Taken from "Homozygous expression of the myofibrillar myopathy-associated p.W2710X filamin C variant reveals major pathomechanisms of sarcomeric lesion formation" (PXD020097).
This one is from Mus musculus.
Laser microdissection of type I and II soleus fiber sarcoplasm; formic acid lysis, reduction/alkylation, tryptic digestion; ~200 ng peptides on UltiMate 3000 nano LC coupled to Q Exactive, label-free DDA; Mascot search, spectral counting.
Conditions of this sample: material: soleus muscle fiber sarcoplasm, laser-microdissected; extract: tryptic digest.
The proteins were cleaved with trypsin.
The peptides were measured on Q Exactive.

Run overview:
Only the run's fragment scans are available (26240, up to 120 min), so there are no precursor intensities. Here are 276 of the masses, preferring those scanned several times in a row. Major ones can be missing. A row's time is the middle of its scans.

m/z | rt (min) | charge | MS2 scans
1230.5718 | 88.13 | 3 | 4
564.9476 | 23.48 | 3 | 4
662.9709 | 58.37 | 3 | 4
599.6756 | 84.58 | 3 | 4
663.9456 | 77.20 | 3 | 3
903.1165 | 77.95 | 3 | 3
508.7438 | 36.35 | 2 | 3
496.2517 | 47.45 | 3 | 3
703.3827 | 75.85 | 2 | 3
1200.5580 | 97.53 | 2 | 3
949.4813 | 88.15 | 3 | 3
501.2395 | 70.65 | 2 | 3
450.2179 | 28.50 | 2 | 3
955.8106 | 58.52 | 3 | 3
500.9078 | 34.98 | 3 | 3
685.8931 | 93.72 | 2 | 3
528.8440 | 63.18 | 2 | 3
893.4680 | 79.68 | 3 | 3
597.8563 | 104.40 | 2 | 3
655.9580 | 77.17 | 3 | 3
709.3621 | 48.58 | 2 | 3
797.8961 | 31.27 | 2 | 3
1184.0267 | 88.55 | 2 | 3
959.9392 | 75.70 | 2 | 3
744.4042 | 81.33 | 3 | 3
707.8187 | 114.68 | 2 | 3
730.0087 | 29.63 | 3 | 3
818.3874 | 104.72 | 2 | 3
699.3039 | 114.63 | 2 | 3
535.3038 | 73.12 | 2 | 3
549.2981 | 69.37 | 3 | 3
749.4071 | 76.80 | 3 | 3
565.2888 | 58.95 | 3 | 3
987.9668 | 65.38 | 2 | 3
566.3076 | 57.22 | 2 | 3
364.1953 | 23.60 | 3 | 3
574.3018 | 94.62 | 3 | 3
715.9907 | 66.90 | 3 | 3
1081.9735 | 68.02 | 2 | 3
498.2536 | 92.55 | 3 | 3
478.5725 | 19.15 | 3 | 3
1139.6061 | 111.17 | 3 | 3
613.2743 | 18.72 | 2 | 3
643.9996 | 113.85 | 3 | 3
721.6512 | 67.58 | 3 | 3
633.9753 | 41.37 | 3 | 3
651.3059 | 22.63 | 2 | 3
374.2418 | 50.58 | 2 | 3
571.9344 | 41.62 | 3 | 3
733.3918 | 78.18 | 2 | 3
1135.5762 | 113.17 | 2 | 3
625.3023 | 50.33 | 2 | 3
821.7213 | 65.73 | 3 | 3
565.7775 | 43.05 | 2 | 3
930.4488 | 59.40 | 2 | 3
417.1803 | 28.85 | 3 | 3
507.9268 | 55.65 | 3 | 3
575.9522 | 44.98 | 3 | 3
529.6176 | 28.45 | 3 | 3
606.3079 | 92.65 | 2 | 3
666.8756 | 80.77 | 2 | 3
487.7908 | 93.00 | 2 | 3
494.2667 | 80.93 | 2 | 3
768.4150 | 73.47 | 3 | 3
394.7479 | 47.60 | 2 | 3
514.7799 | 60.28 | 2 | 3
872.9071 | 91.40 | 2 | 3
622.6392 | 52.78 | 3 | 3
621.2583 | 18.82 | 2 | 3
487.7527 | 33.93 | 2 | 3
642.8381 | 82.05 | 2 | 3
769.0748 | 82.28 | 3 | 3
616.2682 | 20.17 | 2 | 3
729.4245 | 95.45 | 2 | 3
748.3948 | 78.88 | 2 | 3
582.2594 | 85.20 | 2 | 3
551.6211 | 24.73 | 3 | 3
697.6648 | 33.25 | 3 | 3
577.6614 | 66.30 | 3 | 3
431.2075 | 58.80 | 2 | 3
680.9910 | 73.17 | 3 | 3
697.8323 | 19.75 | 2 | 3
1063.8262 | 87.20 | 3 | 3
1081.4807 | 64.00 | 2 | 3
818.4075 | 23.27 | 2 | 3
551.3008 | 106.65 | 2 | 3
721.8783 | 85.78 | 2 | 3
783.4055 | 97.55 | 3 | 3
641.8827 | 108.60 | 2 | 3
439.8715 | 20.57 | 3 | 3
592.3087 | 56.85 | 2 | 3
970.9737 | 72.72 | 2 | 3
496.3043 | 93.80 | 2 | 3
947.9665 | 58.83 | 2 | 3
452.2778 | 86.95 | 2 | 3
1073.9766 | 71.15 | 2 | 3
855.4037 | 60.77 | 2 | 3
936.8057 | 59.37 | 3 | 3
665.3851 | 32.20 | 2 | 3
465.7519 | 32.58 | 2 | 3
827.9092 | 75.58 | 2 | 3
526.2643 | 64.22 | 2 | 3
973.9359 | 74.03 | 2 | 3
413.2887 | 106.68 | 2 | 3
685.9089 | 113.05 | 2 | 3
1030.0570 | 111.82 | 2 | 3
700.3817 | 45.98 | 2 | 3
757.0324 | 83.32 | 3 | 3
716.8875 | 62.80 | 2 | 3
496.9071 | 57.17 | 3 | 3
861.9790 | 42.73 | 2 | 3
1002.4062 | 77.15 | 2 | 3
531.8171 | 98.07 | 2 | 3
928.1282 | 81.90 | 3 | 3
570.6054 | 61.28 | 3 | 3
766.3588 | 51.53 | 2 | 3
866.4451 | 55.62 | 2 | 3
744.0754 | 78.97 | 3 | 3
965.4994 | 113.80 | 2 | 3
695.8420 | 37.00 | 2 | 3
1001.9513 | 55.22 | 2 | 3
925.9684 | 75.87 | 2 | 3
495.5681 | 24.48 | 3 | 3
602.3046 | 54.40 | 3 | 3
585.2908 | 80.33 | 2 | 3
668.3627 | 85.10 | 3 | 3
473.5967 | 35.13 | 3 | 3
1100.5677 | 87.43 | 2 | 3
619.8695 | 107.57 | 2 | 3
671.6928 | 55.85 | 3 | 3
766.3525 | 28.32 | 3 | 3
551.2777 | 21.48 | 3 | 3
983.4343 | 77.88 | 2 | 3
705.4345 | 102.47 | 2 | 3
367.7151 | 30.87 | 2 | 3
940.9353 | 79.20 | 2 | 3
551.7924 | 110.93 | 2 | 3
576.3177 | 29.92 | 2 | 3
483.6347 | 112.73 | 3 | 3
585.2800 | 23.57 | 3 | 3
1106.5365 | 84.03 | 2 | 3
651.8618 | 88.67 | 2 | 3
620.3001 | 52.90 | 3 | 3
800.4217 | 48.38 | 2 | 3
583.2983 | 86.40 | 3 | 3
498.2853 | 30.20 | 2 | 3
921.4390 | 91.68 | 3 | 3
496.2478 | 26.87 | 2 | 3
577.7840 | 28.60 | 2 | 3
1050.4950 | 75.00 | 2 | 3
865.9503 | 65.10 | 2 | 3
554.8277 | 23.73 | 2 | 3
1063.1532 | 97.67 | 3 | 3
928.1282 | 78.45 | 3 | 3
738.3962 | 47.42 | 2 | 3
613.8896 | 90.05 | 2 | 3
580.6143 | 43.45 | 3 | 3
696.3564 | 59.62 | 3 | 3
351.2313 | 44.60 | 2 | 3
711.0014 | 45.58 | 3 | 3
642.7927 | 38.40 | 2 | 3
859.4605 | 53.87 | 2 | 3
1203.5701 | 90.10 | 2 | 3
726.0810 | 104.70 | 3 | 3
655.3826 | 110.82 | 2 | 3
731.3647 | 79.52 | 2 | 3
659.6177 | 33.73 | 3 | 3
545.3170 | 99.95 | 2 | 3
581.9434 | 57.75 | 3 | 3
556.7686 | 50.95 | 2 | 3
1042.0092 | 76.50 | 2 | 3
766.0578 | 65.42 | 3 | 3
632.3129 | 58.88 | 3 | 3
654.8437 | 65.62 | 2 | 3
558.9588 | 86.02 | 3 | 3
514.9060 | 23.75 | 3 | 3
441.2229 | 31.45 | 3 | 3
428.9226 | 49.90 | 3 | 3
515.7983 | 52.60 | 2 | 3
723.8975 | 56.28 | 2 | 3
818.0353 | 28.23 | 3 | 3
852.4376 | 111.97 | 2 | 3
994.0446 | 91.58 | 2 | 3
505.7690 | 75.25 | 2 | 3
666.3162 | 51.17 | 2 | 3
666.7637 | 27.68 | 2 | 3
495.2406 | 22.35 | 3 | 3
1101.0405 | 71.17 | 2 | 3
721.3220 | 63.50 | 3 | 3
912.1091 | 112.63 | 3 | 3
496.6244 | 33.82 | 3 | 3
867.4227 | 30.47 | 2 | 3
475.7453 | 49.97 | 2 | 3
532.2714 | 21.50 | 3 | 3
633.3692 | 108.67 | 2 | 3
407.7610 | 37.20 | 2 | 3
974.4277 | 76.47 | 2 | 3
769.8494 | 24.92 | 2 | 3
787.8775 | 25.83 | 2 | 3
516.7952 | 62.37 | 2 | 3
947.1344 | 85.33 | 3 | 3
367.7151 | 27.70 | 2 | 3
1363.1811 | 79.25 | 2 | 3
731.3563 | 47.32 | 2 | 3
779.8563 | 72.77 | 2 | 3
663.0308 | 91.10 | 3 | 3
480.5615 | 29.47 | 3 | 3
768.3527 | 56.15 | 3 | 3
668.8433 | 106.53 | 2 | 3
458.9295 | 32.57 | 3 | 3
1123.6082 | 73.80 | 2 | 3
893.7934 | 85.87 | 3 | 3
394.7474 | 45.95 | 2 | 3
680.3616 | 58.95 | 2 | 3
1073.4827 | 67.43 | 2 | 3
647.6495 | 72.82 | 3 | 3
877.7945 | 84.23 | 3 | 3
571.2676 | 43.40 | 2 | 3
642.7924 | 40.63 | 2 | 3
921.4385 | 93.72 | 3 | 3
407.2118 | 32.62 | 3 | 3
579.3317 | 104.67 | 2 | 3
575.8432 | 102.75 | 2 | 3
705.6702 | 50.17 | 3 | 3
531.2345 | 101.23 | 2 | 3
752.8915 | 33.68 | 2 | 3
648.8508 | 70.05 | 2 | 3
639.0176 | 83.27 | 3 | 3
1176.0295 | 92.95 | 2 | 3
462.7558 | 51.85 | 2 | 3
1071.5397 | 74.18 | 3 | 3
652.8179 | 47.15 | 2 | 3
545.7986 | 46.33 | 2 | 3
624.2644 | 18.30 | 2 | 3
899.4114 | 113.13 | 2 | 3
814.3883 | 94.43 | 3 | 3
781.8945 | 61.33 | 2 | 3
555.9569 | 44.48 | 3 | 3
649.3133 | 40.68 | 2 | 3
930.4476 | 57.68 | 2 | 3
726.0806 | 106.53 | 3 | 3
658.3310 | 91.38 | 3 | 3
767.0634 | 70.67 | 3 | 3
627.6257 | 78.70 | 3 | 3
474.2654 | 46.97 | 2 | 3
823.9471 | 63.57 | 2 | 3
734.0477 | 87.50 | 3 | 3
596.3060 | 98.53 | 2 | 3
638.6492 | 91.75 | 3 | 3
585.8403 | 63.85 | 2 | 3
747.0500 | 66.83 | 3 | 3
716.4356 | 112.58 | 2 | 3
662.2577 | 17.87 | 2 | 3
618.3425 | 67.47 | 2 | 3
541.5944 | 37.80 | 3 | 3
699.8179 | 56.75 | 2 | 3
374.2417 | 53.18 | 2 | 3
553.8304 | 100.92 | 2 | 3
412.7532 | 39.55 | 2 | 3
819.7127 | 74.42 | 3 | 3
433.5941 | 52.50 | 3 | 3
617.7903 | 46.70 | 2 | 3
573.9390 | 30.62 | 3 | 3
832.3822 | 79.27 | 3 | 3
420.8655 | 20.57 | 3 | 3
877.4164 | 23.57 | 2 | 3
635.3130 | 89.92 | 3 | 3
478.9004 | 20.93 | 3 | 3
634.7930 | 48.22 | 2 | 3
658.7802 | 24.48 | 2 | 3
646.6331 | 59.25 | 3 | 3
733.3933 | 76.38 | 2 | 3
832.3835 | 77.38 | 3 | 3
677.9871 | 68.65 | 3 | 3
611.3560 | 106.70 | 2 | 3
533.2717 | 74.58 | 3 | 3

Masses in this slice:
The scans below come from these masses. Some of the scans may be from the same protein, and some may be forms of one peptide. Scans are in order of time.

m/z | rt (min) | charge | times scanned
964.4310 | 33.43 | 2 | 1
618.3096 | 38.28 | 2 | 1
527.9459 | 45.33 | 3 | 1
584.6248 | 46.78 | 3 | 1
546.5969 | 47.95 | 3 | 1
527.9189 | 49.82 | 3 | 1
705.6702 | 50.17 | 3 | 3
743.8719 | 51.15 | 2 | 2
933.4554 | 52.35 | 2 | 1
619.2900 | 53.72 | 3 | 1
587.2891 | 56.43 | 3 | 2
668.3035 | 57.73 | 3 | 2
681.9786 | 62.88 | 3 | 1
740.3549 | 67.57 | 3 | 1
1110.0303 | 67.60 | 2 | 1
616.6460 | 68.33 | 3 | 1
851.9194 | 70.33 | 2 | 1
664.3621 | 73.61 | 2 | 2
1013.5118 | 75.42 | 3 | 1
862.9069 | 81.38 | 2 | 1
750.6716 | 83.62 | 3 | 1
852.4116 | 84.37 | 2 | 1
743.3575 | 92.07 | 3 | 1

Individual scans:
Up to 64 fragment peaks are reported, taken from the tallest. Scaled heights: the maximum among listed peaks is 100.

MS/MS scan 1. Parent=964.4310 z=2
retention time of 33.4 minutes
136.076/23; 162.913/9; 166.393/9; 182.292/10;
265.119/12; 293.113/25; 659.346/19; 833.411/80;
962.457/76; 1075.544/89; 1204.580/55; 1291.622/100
Sequences that fit:
1) YEESQSELESSQK(+27.99)EAR, 40%
2) something unlisted, 60%
Source protein: Myosin-7 (Myh7, Q91Z83) (or a close relative), if the peptide is right
Matched peaks:
immonium Y: 136.08
a2: 265.12
b2: 293.11
y5: 659.35
y7: 833.41
y8: 962.46
y9: 1075.54
y10: 1204.58
y11: 1291.62

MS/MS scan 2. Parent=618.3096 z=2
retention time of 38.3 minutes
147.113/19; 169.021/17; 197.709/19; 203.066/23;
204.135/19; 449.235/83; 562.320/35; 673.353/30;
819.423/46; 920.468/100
Sequences that fit:
1) SDLTEQLGSTGK, 99%
Source protein: Myosin-7 (Myh7, Q91Z83)
Matched peaks:
y1: 147.11
b2: 203.07
y2: 204.14
y5: 449.24
y6: 562.32
y7-NH3: 673.35
y8: 819.42
y9: 920.47

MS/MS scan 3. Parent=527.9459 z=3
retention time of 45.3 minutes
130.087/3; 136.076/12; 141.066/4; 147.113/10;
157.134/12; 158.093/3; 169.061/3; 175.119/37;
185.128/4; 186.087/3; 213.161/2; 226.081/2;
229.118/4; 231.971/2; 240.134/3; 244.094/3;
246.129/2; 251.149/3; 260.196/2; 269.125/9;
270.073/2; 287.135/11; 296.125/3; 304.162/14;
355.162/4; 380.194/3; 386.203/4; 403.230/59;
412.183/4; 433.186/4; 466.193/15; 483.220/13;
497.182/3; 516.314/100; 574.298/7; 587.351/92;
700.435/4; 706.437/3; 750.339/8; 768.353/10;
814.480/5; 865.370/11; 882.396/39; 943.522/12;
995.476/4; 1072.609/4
Sequences that fit:
1) ANDD(-18.01)LKENIAIVER, 50%
2) AND(-18.01)DLKENIAIVER, 40%
Positional isomers that this scan does not fully resolve.
Source protein: Myosin-7 (Myh7, Q91Z83) (or a close relative)
Matched peaks (top candidate):
int. IA-CO: 157.13
a2: 158.09
b2-NH3: 169.06
y1: 175.12
int. IA: 185.13
b2: 186.09
int. IV: 213.16
int. EN-H2O: 226.08
int. VE: 229.12
int. EN: 244.09
y2-NH3: 287.14
y2: 304.16
y3-NH3: 386.20
y3: 403.23
b8-NH3 2+: 433.19
y4: 516.31
y5: 587.35
y6: 700.44
b7-H2O: 750.34
b7: 768.35
y7: 814.48
b8-NH3: 865.37
b8: 882.40
y8: 943.52
b9: 995.48

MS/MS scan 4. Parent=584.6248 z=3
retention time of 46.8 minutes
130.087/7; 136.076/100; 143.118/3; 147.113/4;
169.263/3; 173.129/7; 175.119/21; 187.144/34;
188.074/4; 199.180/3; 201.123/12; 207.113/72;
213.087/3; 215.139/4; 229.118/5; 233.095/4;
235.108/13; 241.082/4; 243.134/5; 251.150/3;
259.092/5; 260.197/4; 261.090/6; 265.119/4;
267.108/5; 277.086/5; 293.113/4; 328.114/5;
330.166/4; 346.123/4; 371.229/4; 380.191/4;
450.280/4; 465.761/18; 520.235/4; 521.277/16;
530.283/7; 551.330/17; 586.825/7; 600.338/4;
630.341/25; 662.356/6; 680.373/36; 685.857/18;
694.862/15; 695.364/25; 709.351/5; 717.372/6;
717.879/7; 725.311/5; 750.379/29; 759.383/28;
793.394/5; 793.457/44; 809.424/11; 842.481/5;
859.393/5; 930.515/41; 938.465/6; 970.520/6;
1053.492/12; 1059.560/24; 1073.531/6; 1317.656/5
Sequences that fit:
1) AYEESLEHLETFKR, 99%
Source protein: Myosin-7 (Myh7, Q91Z83) (or a close relative)
Matched peaks:
immonium Y: 136.08
int. SL-CO: 173.13
y1: 175.12
int. SL: 201.12
a2: 207.11
int. LE-CO: 215.14
b2: 235.11
int. EE-H2O: 241.08
int. LE: 243.13
int. HL: 251.15
int. EE: 259.09
int. YE-CO: 265.12
int. EH: 267.11
int. YE: 293.11
int. EES-H2O: 328.11
int. ESL: 330.17
int. EES: 346.12
int. LEH: 380.19
y3: 450.28
y7 2+: 465.76
y8-H2O 2+: 521.28
y8 2+: 530.28
y4: 551.33
y9 2+: 586.83
y10 2+: 630.34
y5-H2O: 662.36
y5: 680.37
y11-H2O 2+: 685.86
y11 2+: 694.86
y12-H2O 2+: 750.38
y12 2+: 759.38
y6: 793.46
y7: 930.52
y8: 1059.56

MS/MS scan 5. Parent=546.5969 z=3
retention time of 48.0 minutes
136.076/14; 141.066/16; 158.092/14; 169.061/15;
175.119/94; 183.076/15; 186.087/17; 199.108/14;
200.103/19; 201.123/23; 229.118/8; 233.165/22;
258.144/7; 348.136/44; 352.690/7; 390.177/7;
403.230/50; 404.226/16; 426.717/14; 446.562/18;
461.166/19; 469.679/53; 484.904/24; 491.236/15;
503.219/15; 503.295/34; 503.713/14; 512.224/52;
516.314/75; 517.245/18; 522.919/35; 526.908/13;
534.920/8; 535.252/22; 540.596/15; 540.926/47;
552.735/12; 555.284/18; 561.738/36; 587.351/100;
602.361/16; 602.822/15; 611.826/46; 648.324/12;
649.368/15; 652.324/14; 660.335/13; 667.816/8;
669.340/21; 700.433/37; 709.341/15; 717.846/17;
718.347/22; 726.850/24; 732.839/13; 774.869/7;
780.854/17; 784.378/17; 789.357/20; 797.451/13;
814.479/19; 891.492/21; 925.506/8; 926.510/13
Sequences that fit:
1) ANDDLKENIAIVER plus a calcium ion in place of two protons (+37.947 Da), site not determined, 90%
Source protein: Myosin-7 (Myh7, Q91Z83) (or a close relative)
Matched peaks:
a2: 158.09
b2-NH3: 169.06
y1: 175.12
b2: 186.09
int. DL-CO: 201.12
int. DL: 229.12
y3: 403.23
y11 3+: 446.56
b8-NH3 2+: 461.17
b8 2+: 469.68
y12 3+: 484.90
y8 2+: 491.24
y4: 516.31
y13 3+: 522.92
precursor-H2O 3+: 540.60
precursor-NH3 3+: 540.93
b10-H2O 2+: 552.74
y9 2+: 555.28
b10 2+: 561.74
y5: 587.35
y10-H2O 2+: 602.82
y10 2+: 611.83
y11-H2O 2+: 660.34
b12 2+: 667.82
y11 2+: 669.34
y6: 700.43
y12-H2O 2+: 717.85
y12-H2O 2+ isotope: 718.35
y12 2+: 726.85
y13-H2O 2+: 774.87
y7-NH3: 797.45
y7: 814.48

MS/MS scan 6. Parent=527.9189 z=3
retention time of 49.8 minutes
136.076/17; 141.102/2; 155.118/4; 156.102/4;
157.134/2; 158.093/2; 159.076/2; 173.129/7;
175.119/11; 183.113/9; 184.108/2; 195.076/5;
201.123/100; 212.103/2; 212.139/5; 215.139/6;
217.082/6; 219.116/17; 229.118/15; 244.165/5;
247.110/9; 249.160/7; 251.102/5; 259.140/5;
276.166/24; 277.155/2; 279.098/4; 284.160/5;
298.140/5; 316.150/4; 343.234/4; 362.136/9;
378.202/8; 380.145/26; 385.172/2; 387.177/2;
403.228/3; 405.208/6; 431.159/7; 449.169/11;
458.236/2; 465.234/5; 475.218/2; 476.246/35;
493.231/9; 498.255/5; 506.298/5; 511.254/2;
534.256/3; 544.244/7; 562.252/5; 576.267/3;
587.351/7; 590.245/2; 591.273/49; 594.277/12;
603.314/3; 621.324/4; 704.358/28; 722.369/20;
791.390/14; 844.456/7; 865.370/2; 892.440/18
Sequences that fit:
1) M(+15.99)VDSLQTSLDAETR, 99%
Source protein: Myosin-7 (Myh7, Q91Z83) (or a close relative)
Matched peaks:
y1-NH3: 158.09
int. SL-CO: 173.13
y1: 175.12
b2-CH4SO: 183.11
int. SL: 201.12
a2: 219.12
int. LD: 229.12
b2: 247.11
y2-NH3: 259.14
y2: 276.17
b3-CH4SO: 298.14
int. DSL: 316.15
b3: 362.14
b4-CH4SO: 385.17
y3: 405.21
b4-H2O: 431.16
b4: 449.17
y4-H2O: 458.24
y4: 476.25
b5-CH4SO: 498.26
a5: 534.26
b5-H2O: 544.24
b5: 562.25
y5: 591.27
y6: 704.36
y7: 791.39
y8: 892.44

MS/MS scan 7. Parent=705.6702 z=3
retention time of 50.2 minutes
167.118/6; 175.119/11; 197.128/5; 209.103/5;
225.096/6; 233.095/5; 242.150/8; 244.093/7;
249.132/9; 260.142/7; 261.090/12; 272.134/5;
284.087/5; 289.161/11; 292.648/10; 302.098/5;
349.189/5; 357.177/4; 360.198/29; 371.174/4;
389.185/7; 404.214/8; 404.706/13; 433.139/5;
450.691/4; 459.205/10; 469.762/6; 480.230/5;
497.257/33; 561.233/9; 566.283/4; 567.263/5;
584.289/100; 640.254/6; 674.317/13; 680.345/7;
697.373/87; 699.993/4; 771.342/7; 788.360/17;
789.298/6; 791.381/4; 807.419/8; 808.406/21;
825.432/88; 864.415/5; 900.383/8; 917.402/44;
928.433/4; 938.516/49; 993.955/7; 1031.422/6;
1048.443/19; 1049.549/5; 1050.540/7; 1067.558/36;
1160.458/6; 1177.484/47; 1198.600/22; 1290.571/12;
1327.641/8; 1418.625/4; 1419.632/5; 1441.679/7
Sequences that fit:
1) KMEGDLNEMEIQLSHANR, 99%
Source protein: Myosin-7 (Myh7, Q91Z83)
Matched peaks:
y1: 175.12
int. HA: 209.10
int. SH: 225.10
int. ME-CO: 233.10
int. IQ: 242.15
int. NE: 244.09
y4 2+: 249.13
b2: 260.14
int. ME: 261.09
y2-NH3: 272.13
int. EGD-H2O: 284.09
y2: 289.16
y5 2+: 292.65
int. EGD: 302.10
y6 2+: 349.19
int. LNE: 357.18
y3: 360.20
b3-H2O: 371.17
b3: 389.19
y7-H2O 2+: 404.21
y7-NH3 2+: 404.71
int. MEGD: 433.14
b8-NH3 2+: 450.69
b8 2+: 459.21
y8 2+: 469.76
y4-NH3: 480.23
y4: 497.26
b5: 561.23
y5-H2O: 566.28
y5-NH3: 567.26
y5: 584.29
b6: 674.32
y6-NH3: 680.35
y6: 697.37
precursor-NH3 3+: 699.99
b7: 788.36
y7-H2O: 807.42
y7-NH3: 808.41
y7: 825.43
b8-NH3: 900.38
b8: 917.40
y16 2+: 928.43
y8: 938.52
y17 2+: 993.96
b9-NH3: 1031.42
b9: 1048.44
y9-H2O: 1049.55
y9-NH3: 1050.54
y9: 1067.56
b10-NH3: 1160.46
b10: 1177.48
y10: 1198.60
b11: 1290.57
y11: 1327.64
b12: 1418.63
b12 isotope: 1419.63
y12: 1441.68

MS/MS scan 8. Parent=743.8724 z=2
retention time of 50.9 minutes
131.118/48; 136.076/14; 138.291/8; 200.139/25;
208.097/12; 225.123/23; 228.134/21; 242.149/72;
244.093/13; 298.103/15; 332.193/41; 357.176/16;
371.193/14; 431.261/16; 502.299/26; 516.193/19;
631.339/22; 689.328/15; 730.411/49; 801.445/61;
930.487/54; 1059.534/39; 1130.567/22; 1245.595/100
Sequences that fit:
1) LQDAEEAVEAVNAK, 99%
Source protein: Myosin-7 (Myh7, Q91Z83) (or a close relative)
Matched peaks:
y2-H2O: 200.14
b2-NH3: 225.12
b2: 242.15
int. QD: 244.09
y3: 332.19
b3: 357.18
int. AVEA: 371.19
y4: 431.26
y5: 502.30
y6: 631.34
y7: 730.41
y8: 801.45
y9: 930.49
y10: 1059.53
y11: 1130.57
y12: 1245.60

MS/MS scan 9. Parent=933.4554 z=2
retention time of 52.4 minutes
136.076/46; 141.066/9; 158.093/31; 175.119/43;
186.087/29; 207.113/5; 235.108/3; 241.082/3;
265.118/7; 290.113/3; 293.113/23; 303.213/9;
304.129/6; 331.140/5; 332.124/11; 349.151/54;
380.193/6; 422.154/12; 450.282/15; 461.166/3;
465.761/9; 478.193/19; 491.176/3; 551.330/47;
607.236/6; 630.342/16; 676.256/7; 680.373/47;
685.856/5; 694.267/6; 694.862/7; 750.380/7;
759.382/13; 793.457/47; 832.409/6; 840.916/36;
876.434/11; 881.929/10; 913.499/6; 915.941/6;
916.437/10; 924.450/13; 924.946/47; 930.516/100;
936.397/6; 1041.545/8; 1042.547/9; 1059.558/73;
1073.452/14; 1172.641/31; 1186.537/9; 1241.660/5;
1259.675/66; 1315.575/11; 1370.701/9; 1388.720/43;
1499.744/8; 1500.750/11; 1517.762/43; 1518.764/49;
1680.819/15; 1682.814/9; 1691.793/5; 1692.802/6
Compared with scan 4, this peptide measures about 114.04 Da heavier. The peaks in common include scan 4's y5, y6, y7, y7 2+, y8, y10 2+, y11 2+ and y12 2+. Shifted by that mass: that scan's b2 to 349.15 (b3 here).
Sequences that fit:
1) NAYEESLEHLETFKR, 99%
Source protein: Myosin-7 (Myh7, Q91Z83) (or a close relative)
Matched peaks:
immonium Y: 136.08
a2: 158.09
y1: 175.12
b2: 186.09
int. AY-CO: 207.11
int. AY: 235.11
int. YE-CO: 265.12
int. YE: 293.11
y2: 303.21
b3-H2O: 331.14
b3-NH3: 332.12
b3: 349.15
int. LEH: 380.19
int. YEE: 422.15
y3: 450.28
b4-NH3: 461.17
y7 2+: 465.76
b4: 478.19
y4: 551.33
b5: 607.24
y10 2+: 630.34
b6-H2O: 676.26
y5: 680.37
y11-H2O 2+: 685.86
b6: 694.27
y11 2+: 694.86
y12-H2O 2+: 750.38
y12 2+: 759.38
y6: 793.46
y13-NH3 2+: 832.41
y13 2+: 840.92
y14 2+: 876.43
precursor-H2O 2+: 924.45
precursor-NH3 2+: 924.95
y7: 930.52
b8: 936.40
y8-H2O: 1041.55
y8-H2O isotope: 1042.55
y8: 1059.56
b9: 1073.45
y9: 1172.64
b10: 1186.54
y10-H2O: 1241.66
y10: 1259.68
b11: 1315.58
y11-H2O: 1370.70
y11: 1388.72
y12-H2O: 1499.74
y12-H2O isotope: 1500.75
y12: 1517.76
y12 isotope: 1518.76
y13: 1680.82
b14: 1691.79
b14 isotope: 1692.80

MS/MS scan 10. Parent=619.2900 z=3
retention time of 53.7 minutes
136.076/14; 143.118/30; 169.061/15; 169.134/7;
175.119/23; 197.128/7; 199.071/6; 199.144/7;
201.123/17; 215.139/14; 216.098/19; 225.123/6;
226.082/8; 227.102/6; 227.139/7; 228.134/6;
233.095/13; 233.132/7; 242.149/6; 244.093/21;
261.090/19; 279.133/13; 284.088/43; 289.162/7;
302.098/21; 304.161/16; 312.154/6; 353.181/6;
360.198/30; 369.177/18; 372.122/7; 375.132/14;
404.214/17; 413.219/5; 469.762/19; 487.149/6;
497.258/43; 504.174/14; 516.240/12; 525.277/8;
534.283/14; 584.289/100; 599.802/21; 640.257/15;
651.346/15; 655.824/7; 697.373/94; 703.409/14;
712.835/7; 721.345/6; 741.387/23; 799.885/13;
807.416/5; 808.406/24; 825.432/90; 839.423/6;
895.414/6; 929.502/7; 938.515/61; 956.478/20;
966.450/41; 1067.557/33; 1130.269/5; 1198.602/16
Compared with scan 7, this peptide measures about 259.14 Da lighter. Recurring here: that scan's y4, y5, y6, y7, y8, y8 2+, y9 and y10. Moved by the same mass: that scan's b5 to 302.10 (b3 here).
Sequences that fit:
1) EGDLNEMEIQLSHANR, 99%
Source protein: Myosin-7 (Myh7, Q91Z83)
Matched peaks:
b2-H2O: 169.06
y1: 175.12
int. LS: 201.12
int. NE-CO: 216.10
int. NE-H2O: 226.08
int. LN: 228.13
int. EM-CO: 233.10
int. IQ: 242.15
int. NE: 244.09
int. EM: 261.09
b3-H2O: 284.09
y2: 289.16
b3: 302.10
y3: 360.20
int. NEM: 375.13
y7-H2O 2+: 404.21
y7 2+: 413.22
y8 2+: 469.76
y4: 497.26
int. NEME: 504.17
y9-H2O 2+: 525.28
y9 2+: 534.28
y5: 584.29
y10 2+: 599.80
b6-H2O: 640.26
y6: 697.37
y12-NH3 2+: 712.84
y12 2+: 721.35
y7-H2O: 807.42
y7-NH3: 808.41
y7: 825.43
y8: 938.52
y9: 1067.56
y10: 1198.60

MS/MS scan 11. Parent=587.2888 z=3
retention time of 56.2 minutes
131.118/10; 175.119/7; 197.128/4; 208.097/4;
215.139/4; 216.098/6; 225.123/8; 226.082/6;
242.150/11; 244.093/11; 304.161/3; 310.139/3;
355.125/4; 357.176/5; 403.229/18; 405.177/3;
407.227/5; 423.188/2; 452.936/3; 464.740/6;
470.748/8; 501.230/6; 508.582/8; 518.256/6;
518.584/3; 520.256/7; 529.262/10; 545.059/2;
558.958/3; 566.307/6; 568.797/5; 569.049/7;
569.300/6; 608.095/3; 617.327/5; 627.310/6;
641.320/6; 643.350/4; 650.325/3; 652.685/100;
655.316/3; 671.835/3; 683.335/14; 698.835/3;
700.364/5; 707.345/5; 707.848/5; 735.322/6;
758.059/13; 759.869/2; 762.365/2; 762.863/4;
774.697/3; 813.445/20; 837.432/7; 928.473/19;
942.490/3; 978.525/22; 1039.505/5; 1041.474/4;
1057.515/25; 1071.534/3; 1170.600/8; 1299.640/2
Sequences that fit:
1) LQNEIEDLM(+57.02)VDVER, 15%
2) LQNEIE(+57.02)DLMVDVER, 10%
3) LQNE(+57.02)IEDLMVDVER, 5%
4) LQNEIED(+57.02)LMVDVER, 5%
5) something unlisted, 65%
Positional isomers that this scan does not fully resolve.
Source protein: Myosin-7 (Myh7, Q91Z83) (or a close relative), if the peptide is right
Matched peaks (top candidate):
y1: 175.12
b2-NH3: 225.12
b2: 242.15
y2: 304.16
y3: 403.23
y4-NH3: 501.23
y4: 518.26
y5: 617.33

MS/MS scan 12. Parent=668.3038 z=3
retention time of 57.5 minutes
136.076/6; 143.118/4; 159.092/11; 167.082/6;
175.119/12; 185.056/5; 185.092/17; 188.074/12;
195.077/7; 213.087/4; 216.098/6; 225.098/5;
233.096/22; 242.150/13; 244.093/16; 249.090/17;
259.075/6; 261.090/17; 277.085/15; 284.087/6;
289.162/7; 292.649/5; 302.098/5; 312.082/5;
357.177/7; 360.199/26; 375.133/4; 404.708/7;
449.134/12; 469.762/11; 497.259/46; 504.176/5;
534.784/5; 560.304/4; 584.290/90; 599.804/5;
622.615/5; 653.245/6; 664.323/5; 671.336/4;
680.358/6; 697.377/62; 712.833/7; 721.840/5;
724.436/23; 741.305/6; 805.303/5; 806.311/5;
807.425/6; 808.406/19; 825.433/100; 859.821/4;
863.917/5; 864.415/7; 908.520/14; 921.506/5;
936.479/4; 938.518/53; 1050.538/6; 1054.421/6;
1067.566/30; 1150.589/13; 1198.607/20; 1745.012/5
Against scan 7, this peptide measures about 112.10 Da lighter. The peaks in common include that scan's y5, y5 2+, y6, y7, y8, y8 2+, y9 and y10. Moved by the same mass: that scan's b3 to 277.09 (b2 here), b5 to 449.13 (b4 here), b8 to 805.30 (b7 here).
Sequences that fit:
1) M(+15.99)EGDLNEMEIQLSHANR, 99%
Source protein: Myosin-7 (Myh7, Q91Z83)
Matched peaks:
y1: 175.12
b2-CH4SO: 213.09
int. NE-CO: 216.10
int. SH: 225.10
int. EM-CO: 233.10
int. IQ: 242.15
int. NE: 244.09
a2: 249.09
b2-H2O: 259.08
int. EM: 261.09
b2: 277.09
int. EGD-H2O: 284.09
y2: 289.16
y5 2+: 292.65
int. EGD: 302.10
int. LNE: 357.18
y3: 360.20
int. NEM: 375.13
y7-NH3 2+: 404.71
b4: 449.13
y8 2+: 469.76
y4: 497.26
int. NEME: 504.18
y5: 584.29
y10 2+: 599.80
y11 2+: 664.32
y6: 697.38
y12-NH3 2+: 712.83
b7-CH4SO: 741.31
b7: 805.30
y7-H2O: 807.43
y7-NH3: 808.41
y7: 825.43
y15 2+: 863.92
y15 2+ isotope: 864.42
y8: 938.52
y9-NH3: 1050.54
y9: 1067.57
y10: 1198.61

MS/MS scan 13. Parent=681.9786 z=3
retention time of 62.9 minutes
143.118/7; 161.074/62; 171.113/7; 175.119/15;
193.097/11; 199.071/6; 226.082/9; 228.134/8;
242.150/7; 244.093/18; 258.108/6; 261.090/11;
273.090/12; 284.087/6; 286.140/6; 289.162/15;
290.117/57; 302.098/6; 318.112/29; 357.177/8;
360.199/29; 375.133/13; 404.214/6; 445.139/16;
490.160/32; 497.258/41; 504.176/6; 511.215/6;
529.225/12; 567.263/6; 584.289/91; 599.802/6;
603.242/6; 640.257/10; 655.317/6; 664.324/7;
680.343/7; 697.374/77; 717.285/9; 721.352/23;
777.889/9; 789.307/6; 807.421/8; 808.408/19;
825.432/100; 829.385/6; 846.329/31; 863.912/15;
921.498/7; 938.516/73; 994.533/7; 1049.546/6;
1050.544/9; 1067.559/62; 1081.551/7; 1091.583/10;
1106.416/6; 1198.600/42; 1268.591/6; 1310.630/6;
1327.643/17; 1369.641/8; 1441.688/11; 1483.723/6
Against scan 12, the neutral mass is about 41.02 Da heavier. The peaks in common include that scan's y6, y7, y8, y9, y10, y10 2+, y11 2+ and y15 2+. Moved by the same mass: that scan's b2 to 318.11, b4 to 490.16, b7 to 846.33.
Sequences that fit:
1) (+57.02)-MEGDLNEMEIQLSHANR, 55%
2) M(+57.02)EGDLNEMEIQLSHANR, 15%
3) ME(+57.02)GDLNEMEIQLSHANR, 5%
4) something unlisted, 25%
Positional isomers that this scan does not fully resolve.
Source protein: Myosin-7 (Myh7, Q91Z83), if the peptide is right
Matched peaks (top candidate):
a1: 161.07
y1: 175.12
int. NE-H2O: 226.08
int. LN: 228.13
int. IQ: 242.15
int. NE: 244.09
int. EM: 261.09
int. EGD-H2O: 284.09
int. GDL: 286.14
y2: 289.16
a2: 290.12
int. EGD: 302.10
b2: 318.11
int. LNE: 357.18
y3: 360.20
b3: 375.13
y7-H2O 2+: 404.21
b4: 490.16
y4: 497.26
int. NEME: 504.18
y5-NH3: 567.26
y5: 584.29
y10 2+: 599.80
b5: 603.24
y11-H2O 2+: 655.32
y11 2+: 664.32
y6-NH3: 680.34
y6: 697.37
b6: 717.29
y12 2+: 721.35
y13 2+: 777.89
y7-H2O: 807.42
y7-NH3: 808.41
y7: 825.43
b7: 846.33
y15 2+: 863.91
y8-NH3: 921.50
y8: 938.52
y9-H2O: 1049.55
y9: 1067.56
b9: 1106.42
y10: 1198.60
y11: 1327.64
y12: 1441.69

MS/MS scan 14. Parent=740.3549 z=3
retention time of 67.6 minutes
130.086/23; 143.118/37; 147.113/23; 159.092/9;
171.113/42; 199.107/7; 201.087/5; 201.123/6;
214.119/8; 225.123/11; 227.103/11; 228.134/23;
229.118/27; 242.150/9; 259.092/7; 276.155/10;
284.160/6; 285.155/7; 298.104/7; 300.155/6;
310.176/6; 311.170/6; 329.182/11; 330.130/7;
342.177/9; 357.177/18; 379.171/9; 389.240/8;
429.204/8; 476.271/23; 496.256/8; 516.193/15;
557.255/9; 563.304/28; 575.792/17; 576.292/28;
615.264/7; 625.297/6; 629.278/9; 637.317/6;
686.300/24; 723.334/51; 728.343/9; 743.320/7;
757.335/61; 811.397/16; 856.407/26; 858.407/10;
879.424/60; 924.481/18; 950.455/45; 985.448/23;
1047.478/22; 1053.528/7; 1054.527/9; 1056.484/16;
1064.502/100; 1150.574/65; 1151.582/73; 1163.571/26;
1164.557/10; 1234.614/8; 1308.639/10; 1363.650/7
Relative to scan 8, this peptide measures about 732.31 Da heavier. Shared peaks include that scan's b2 and b3. Moved by the same mass: scan 8's y3 to 1064.50 (y9 here), y4 to 1163.57 (y10 here), y5 to 1234.61 (y11 here), y6 to 1363.65 (y12 here).
Sequences that fit:
1) LQDAEEAVEAVNAK(+27.99)C(+57.02)SSLEK, 90%
Source protein: Myosin-7 (Myh7, Q91Z83) (or a close relative)
Matched peaks:
y1-NH3: 130.09
int. AV-CO: 143.12
y1: 147.11
int. AV: 171.11
int. AE: 201.09
int. SL: 201.12
int. VN: 214.12
b2-NH3: 225.12
int. AK(+27.99): 228.13
int. VE: 229.12
b2: 242.15
int. EE: 259.09
y2: 276.16
int. AVN: 285.16
int. EAV: 300.16
a3: 329.18
int. AEE: 330.13
int. NAK(+27.99): 342.18
b3: 357.18
y3: 389.24
y4: 476.27
b5: 557.26
y5: 563.30
b6: 686.30
y6: 723.33
b7: 757.34
b8: 856.41
y7: 879.42
y8: 950.46
b9: 985.45
y9-NH3: 1047.48
b10: 1056.48
y9: 1064.50
y10: 1163.57
y11: 1234.61
y12: 1363.65

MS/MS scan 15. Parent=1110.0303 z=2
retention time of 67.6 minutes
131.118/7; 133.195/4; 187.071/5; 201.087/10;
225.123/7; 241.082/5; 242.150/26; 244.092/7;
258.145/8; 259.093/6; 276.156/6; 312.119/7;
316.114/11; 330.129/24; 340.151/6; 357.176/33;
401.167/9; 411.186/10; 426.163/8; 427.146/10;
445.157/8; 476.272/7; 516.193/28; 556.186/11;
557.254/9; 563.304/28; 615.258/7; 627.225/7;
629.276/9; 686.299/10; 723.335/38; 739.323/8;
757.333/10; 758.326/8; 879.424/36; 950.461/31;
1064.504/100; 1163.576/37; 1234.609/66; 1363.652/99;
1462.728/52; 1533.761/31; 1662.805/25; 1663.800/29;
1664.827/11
The same neutral mass as scan 14, at another charge and at about the same time. The peaks in common include that scan's y5, y6, y7, y8, y9, y10, y11 and y12.
Sequences that fit:
1) LQDAEEAVEAVNAK(+27.99)C(+57.02)SSLEK, 90%
Source protein: Myosin-7 (Myh7, Q91Z83) (or a close relative)
Matched peaks:
int. DA: 187.07
int. AE: 201.09
b2-NH3: 225.12
int. EE-H2O: 241.08
b2: 242.15
int. QD: 244.09
y2-H2O: 258.15
int. EE: 259.09
y2: 276.16
int. AEE-H2O: 312.12
int. DAE: 316.11
int. AEE: 330.13
b3-NH3: 340.15
b3: 357.18
int. AEEA: 401.17
b4-NH3: 411.19
int. DAEE: 445.16
y4: 476.27
b5: 557.25
y5: 563.30
b6: 686.30
y6: 723.34
b7-H2O: 739.32
b7: 757.33
y7: 879.42
y8: 950.46
y9: 1064.50
y10: 1163.58
y11: 1234.61
y12: 1363.65
y13: 1462.73
y14: 1533.76
y15: 1662.81
y15 isotope: 1663.80

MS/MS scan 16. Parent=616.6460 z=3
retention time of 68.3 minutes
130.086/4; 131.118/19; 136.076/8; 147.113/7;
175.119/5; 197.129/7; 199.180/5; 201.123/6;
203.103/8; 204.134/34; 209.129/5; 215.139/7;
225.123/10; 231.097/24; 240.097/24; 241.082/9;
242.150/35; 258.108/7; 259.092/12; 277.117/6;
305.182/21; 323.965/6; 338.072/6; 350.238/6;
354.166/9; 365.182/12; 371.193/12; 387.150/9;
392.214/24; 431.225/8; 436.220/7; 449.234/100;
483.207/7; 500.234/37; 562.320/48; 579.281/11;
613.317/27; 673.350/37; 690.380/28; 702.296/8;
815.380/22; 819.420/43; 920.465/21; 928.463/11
Relative to scan 2, the neutral mass is about 612.31 Da heavier. Shared peaks include that scan's y1, y2, y5, y6, y8 and y9. Moved by the same mass: scan 2's b2 to 815.38 (b7 here).
Sequences that fit:
1) LQEEISDLTEQLGSTGK, 99%
Source protein: Myosin-7 (Myh7, Q91Z83)
Matched peaks:
y1-NH3: 130.09
y1: 147.11
int. LT-H2O: 197.13
int. IS: 201.12
int. TE-CO: 203.10
y2: 204.13
int. LT: 215.14
y5 2+: 225.12
int. TE: 231.10
int. QE-H2O: 240.10
int. EE-H2O: 241.08
b2: 242.15
int. QE: 258.11
int. EE: 259.09
y3: 305.18
b3-NH3: 354.17
b3: 371.19
int. QEE: 387.15
y4: 392.21
y5-H2O: 431.23
y5: 449.23
b4-NH3: 483.21
b4: 500.23
y6: 562.32
b5: 613.32
y7-NH3: 673.35
y7: 690.38
b7: 815.38
y8: 819.42
y9: 920.47
b8: 928.46

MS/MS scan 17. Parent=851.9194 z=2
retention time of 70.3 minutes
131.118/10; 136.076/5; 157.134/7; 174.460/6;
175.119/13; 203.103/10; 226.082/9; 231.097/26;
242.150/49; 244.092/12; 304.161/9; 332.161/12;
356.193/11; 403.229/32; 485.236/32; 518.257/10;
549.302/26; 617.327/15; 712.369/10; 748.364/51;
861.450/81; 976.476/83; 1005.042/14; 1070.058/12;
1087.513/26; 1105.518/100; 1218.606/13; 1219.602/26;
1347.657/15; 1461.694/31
Sequences that fit:
1) LQNEIEDLMVDVER, 99%
Source protein: Myosin-7 (Myh7, Q91Z83) (or a close relative)
Matched peaks:
y1: 175.12
int. NE-H2O: 226.08
b2: 242.15
int. NE: 244.09
y2: 304.16
b3: 356.19
y3: 403.23
b4: 485.24
y4: 518.26
y5: 617.33
y6: 748.36
y7: 861.45
y8: 976.48
y9-H2O: 1087.51
y9: 1105.52
y10: 1218.61
y11: 1347.66
y12: 1461.69

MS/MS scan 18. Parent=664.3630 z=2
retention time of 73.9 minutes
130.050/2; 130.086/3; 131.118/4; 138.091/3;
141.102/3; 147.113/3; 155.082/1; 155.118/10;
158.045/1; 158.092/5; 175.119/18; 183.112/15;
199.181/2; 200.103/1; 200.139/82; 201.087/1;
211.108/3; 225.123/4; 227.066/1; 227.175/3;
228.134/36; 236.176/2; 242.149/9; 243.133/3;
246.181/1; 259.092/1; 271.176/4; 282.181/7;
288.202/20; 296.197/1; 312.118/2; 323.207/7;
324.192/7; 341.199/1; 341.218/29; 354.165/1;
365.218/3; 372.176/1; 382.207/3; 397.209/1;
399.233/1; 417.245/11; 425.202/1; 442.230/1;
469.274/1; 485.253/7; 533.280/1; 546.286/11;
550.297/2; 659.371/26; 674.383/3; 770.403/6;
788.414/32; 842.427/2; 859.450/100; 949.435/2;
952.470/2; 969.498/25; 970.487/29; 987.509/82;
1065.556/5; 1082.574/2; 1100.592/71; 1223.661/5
Sequences that fit:
1) NLLQAEIEELR, 50%
2) NLLQAELEELR, 50%
Leucine and isoleucine cannot be told apart here.
Source protein: Myosin-7 (Myh7, Q91Z83) (or a close relative)
Matched peaks (top candidate):
y1-NH3: 158.09
y1: 175.12
int. LL-CO: 199.18
int. QA: 200.10
a2: 200.14
int. AE: 201.09
b2-NH3: 211.11
int. EI-H2O: 225.12
int. LL: 227.18
b2: 228.13
int. LQ: 242.15
int. EI: 243.13
int. EE: 259.09
y2-NH3: 271.18
y2: 288.20
b3-H2O: 323.21
b3-NH3: 324.19
b3: 341.22
int. EIE-H2O: 354.17
int. EIE: 372.18
y3-H2O: 399.23
y3: 417.25
int. LQAE: 442.23
b4: 469.27
y8-H2O 2+: 485.25
y4: 546.29
y5: 659.37
y6-H2O: 770.40
y6: 788.41
y7-NH3: 842.43
y7: 859.45
y8-H2O: 969.50
y8-NH3: 970.49
y8: 987.51
y9-H2O: 1082.57
y9: 1100.59

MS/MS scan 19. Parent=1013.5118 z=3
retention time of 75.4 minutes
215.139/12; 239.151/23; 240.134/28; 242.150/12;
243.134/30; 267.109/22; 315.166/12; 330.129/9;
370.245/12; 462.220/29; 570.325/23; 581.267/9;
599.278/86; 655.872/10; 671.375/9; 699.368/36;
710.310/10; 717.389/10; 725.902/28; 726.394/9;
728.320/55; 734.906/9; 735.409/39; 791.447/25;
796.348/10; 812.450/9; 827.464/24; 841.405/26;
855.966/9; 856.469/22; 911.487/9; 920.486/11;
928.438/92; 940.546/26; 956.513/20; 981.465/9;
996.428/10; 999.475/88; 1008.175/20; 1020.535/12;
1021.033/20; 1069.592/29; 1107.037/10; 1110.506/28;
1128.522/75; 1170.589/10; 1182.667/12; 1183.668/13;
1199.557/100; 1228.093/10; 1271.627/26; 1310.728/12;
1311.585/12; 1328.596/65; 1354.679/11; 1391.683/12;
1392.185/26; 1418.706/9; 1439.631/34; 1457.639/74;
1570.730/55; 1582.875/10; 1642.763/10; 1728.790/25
Sequences that fit:
1) KQLEAEKLELQSALEEAEASLEHEEGK, 99%
Source protein: Myosin-7 (Myh7, Q91Z83)
Matched peaks:
int. LE-CO: 215.14
b2-H2O: 239.15
b2-NH3: 240.13
int. QL: 242.15
int. LE: 243.13
int. EH: 267.11
y3-H2O: 315.17
int. EAE: 330.13
b3: 370.25
y4: 462.22
b5: 570.33
y5-H2O: 581.27
y5: 599.28
b11 2+: 655.87
a6: 671.38
b6: 699.37
y6-H2O: 710.31
b13-H2O 2+: 725.90
b13-NH3 2+: 726.39
y6: 728.32
b13 2+: 734.91
b14 2+: 791.45
b7: 827.46
y7: 841.41
b15 2+: 855.97
b16-H2O 2+: 911.49
b16 2+: 920.49
y8: 928.44
b8: 940.55
y9-H2O: 981.47
y9: 999.48
b18 2+: 1020.54
b18 2+ isotope: 1021.03
b9: 1069.59
y10-H2O: 1110.51
y10: 1128.52
y21 2+: 1170.59
b10: 1182.67
b10 isotope: 1183.67
y11: 1199.56
b11: 1310.73
y12-NH3: 1311.59
y12: 1328.60
y25 2+: 1391.68
y25 2+ isotope: 1392.19
y13-H2O: 1439.63
y13: 1457.64
y14: 1570.73
y16: 1728.79

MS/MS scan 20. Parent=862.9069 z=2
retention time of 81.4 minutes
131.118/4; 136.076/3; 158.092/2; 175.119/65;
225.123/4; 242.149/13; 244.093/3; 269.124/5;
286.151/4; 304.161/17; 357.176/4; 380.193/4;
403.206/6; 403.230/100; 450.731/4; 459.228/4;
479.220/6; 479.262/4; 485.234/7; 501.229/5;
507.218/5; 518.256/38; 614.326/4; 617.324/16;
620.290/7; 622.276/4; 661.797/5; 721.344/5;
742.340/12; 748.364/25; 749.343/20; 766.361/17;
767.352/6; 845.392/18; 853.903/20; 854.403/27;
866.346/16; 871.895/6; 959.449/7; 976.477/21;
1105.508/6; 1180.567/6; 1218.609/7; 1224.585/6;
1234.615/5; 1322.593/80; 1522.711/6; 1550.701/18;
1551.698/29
Against scan 17, the neutral mass is about 21.97 Da heavier. Recurring here: that scan's y1, y2, y3, y4, y5, y6, y8 and y10. Moved by the same mass: that scan's b4 to 507.22.
Sequences that fit:
1) LQNEIEDLMVDVER, carrying a sodium ion in place of a proton (+21.982 Da) at an undetermined site, 90%
Source protein: Myosin-7 (Myh7, Q91Z83) (or a close relative)
Matched peaks:
y1-NH3: 158.09
y1: 175.12
b2-NH3: 225.12
b2: 242.15
y2-H2O: 286.15
y2: 304.16
y3: 403.23
int. DLMV: 459.23
a4: 479.22
y4-NH3: 501.23
b4: 507.22
y4: 518.26
y5: 617.32
a6: 721.34
y12 2+: 742.34
y6: 748.36
b6: 749.34
precursor-H2O 2+: 853.90
precursor-NH3 2+: 854.40
b8-H2O: 959.45
y8: 976.48
y10: 1218.61
b11: 1322.59
a13: 1522.71
b13: 1550.70
b13 isotope: 1551.70

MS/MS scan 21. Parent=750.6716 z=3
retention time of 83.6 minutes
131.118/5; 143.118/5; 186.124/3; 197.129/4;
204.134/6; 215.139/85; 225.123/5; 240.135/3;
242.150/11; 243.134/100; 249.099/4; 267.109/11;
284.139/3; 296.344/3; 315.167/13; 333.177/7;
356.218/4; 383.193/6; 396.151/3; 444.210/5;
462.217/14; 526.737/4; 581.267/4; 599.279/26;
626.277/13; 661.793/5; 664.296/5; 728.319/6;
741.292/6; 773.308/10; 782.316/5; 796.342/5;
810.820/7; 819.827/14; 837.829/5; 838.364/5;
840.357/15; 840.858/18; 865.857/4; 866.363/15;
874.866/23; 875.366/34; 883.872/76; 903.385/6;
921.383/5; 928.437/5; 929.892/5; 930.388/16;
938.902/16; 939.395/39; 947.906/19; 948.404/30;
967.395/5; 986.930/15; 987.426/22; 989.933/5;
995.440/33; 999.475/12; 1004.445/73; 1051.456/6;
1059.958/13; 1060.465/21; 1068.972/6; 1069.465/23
Against scan 19, this peptide measures about 788.52 Da lighter. Recurring here: scan 19's y4, y5, y6, y8 and y9.
Sequences that fit:
1) LELQSALEEAEASLEHEEGK and a calcium ion in place of two protons (+37.947 Da), position not fixed by the fragments, 90%
Source protein: Myosin-7 (Myh7, Q91Z83) (or a close relative)
Matched peaks:
y2-H2O: 186.12
y2: 204.13
a2: 215.14
b2-H2O: 225.12
int. LQ: 242.15
b2: 243.13
int. EH-H2O: 249.10
int. EH: 267.11
y3-H2O: 315.17
y3: 333.18
b3: 356.22
int. EHE: 396.15
y4-H2O: 444.21
y4: 462.22
y5-H2O: 581.27
y5: 599.28
y6: 728.32
y15 2+: 840.36
y15 2+ isotope: 840.86
y16-H2O 2+: 874.87
y16-NH3 2+: 875.37
y16 2+: 883.87
y8: 928.44
y17-H2O 2+: 938.90
y17-NH3 2+: 939.40
y17 2+: 947.91
y17 2+ isotope: 948.40
y18-H2O 2+: 995.44
y9: 999.48
y18 2+: 1004.45
b9: 1051.46
y19-H2O 2+: 1059.96
y19-H2O 2+ isotope: 1060.47
y19 2+: 1068.97

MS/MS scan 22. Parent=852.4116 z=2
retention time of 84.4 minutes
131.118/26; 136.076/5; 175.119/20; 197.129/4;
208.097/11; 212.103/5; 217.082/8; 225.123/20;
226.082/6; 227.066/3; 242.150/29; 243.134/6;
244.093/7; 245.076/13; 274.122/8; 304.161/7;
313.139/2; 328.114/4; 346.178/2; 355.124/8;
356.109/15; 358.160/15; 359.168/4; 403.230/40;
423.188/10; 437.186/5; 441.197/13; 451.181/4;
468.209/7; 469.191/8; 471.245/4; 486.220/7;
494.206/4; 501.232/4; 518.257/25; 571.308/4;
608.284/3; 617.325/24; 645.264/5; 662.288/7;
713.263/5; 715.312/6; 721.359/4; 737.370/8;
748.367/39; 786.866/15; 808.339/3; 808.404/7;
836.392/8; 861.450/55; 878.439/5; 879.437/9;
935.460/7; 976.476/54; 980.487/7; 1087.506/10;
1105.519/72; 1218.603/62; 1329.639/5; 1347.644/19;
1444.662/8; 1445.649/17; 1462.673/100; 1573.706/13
Relative to scan 17, the neutral mass is about 0.98 Da heavier. The peaks in common include scan 17's y4, y5, y6, y7, y8, y9, y10 and y11. Moved by the same mass: scan 17's b4 to 486.22, y12 to 1462.67.
Sequences that fit:
1) LQN(+0.98)EIEDLMVDVER, 99%
Source protein: Myosin-7 (Myh7, Q91Z83) (or a close relative)
Matched peaks:
y1: 175.12
int. N(+0.98)E-CO: 217.08
b2-NH3: 225.12
int. N(+0.98)E-H2O: 227.07
b2: 242.15
int. EI: 243.13
int. QN(+0.98): 244.09
int. N(+0.98)E: 245.08
y2: 304.16
int. N(+0.98)EI: 358.16
y3: 403.23
b4-H2O: 468.21
b4-NH3: 469.19
int. IEDL: 471.25
b4: 486.22
y4-NH3: 501.23
y4: 518.26
y5: 617.33
y6: 748.37
y13-H2O 2+: 786.87
y7: 861.45
y8: 976.48
b9: 1087.51
y9: 1105.52
y10: 1218.60
y11-H2O: 1329.64
y11: 1347.64
y12-H2O: 1444.66
y12-NH3: 1445.65
y12: 1462.67
y13-NH3: 1573.71

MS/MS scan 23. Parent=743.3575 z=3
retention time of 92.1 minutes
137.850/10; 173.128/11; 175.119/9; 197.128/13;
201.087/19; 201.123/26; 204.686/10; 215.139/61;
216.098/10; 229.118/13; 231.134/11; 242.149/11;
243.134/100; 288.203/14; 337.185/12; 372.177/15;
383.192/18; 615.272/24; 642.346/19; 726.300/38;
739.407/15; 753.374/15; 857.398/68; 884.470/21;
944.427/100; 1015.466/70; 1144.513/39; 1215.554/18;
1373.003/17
Sequences that fit:
1) LELQSALEEAEASLEH(+15.99)EEGK, 25%
2) something unlisted, 75%
Source protein: Myosin-7 (Myh7, Q91Z83) (or a close relative), if the peptide is right
Matched peaks:
int. SL-CO: 173.13
int. EA: 201.09
int. SL: 201.12
a2: 215.14
int. QS: 216.10
int. LQ: 242.15
b2: 243.13
int. LEE: 372.18
y5: 615.27
b6: 642.35
y6-H2O: 726.30
y7: 857.40
b8: 884.47
y8: 944.43
y9: 1015.47
y10: 1144.51
y11: 1215.55

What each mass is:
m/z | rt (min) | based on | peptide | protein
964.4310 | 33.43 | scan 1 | YEESQSELESSQK(+27.99)EAR (only a guess) | Myh7 (or a close relative), if the peptide is right
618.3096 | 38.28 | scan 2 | SDLTEQLGSTGK | Myh7
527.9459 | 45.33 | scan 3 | ANDD(-18.01)LKENIAIVER (site uncertain) | Myh7 (or a close relative)
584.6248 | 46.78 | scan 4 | AYEESLEHLETFKR | Myh7 (or a close relative)
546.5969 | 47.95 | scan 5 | ANDDLKENIAIVER with a calcium ion in place of two protons (+37.947 Da) (unlocalised) | Myh7 (or a close relative)
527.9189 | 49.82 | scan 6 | M(+15.99)VDSLQTSLDAETR | Myh7 (or a close relative)
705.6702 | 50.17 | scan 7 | KMEGDLNEMEIQLSHANR | Myh7
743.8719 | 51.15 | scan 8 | LQDAEEAVEAVNAK | Myh7 (or a close relative)
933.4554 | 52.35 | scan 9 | NAYEESLEHLETFKR | Myh7 (or a close relative)
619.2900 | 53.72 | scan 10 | EGDLNEMEIQLSHANR | Myh7
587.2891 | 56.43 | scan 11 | LQNEIEDLM(+57.02)VDVER (only a guess) | Myh7 (or a close relative), if the peptide is right
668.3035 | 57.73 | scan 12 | M(+15.99)EGDLNEMEIQLSHANR | Myh7
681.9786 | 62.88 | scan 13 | (+57.02)-MEGDLNEMEIQLSHANR (uncertain) | Myh7, if the peptide is right
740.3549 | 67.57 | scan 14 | LQDAEEAVEAVNAK(+27.99)C(+57.02)SSLEK | Myh7 (or a close relative)
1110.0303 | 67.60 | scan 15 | LQDAEEAVEAVNAK(+27.99)C(+57.02)SSLEK | Myh7 (or a close relative)
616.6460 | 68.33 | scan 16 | LQEEISDLTEQLGSTGK | Myh7
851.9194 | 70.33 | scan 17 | LQNEIEDLMVDVER | Myh7 (or a close relative)
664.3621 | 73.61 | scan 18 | NLLQAEIEELR (I or L uncertain) | Myh7 (or a close relative)
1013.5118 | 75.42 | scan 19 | KQLEAEKLELQSALEEAEASLEHEEGK | Myh7
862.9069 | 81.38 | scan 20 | LQNEIEDLMVDVER with a sodium ion in place of a proton (+21.982 Da); the site is not settled | Myh7 (or a close relative)
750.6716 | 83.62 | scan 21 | LELQSALEEAEASLEHEEGK, carrying a calcium ion in place of two protons (+37.947 Da) at an undetermined site | Myh7 (or a close relative)
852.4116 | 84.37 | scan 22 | LQN(+0.98)EIEDLMVDVER | Myh7 (or a close relative)
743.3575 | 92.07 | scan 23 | LELQSALEEAEASLEH(+15.99)EEGK (only a guess) | Myh7 (or a close relative), if the peptide is right

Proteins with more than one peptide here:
- Scans 2, 3, 4, 5, 6, 7, 8, 9, 10, 12, 14, 15, 16, 17, 18, 19, 20, 21 and 22: 15 peptides of Myosin-7 (Myh7, Q91Z83). These scans cover residues 1397-1416, 1421-1434, 1486-1500, 1505-1521, 1531-1557, 1593-1606, 1617-1634, 1663-1676 and 1679-1689 of its 1935 residues. 9 of the peptides could also come from a close relative. Scans 1, 11, 13 and 23 may belong here too.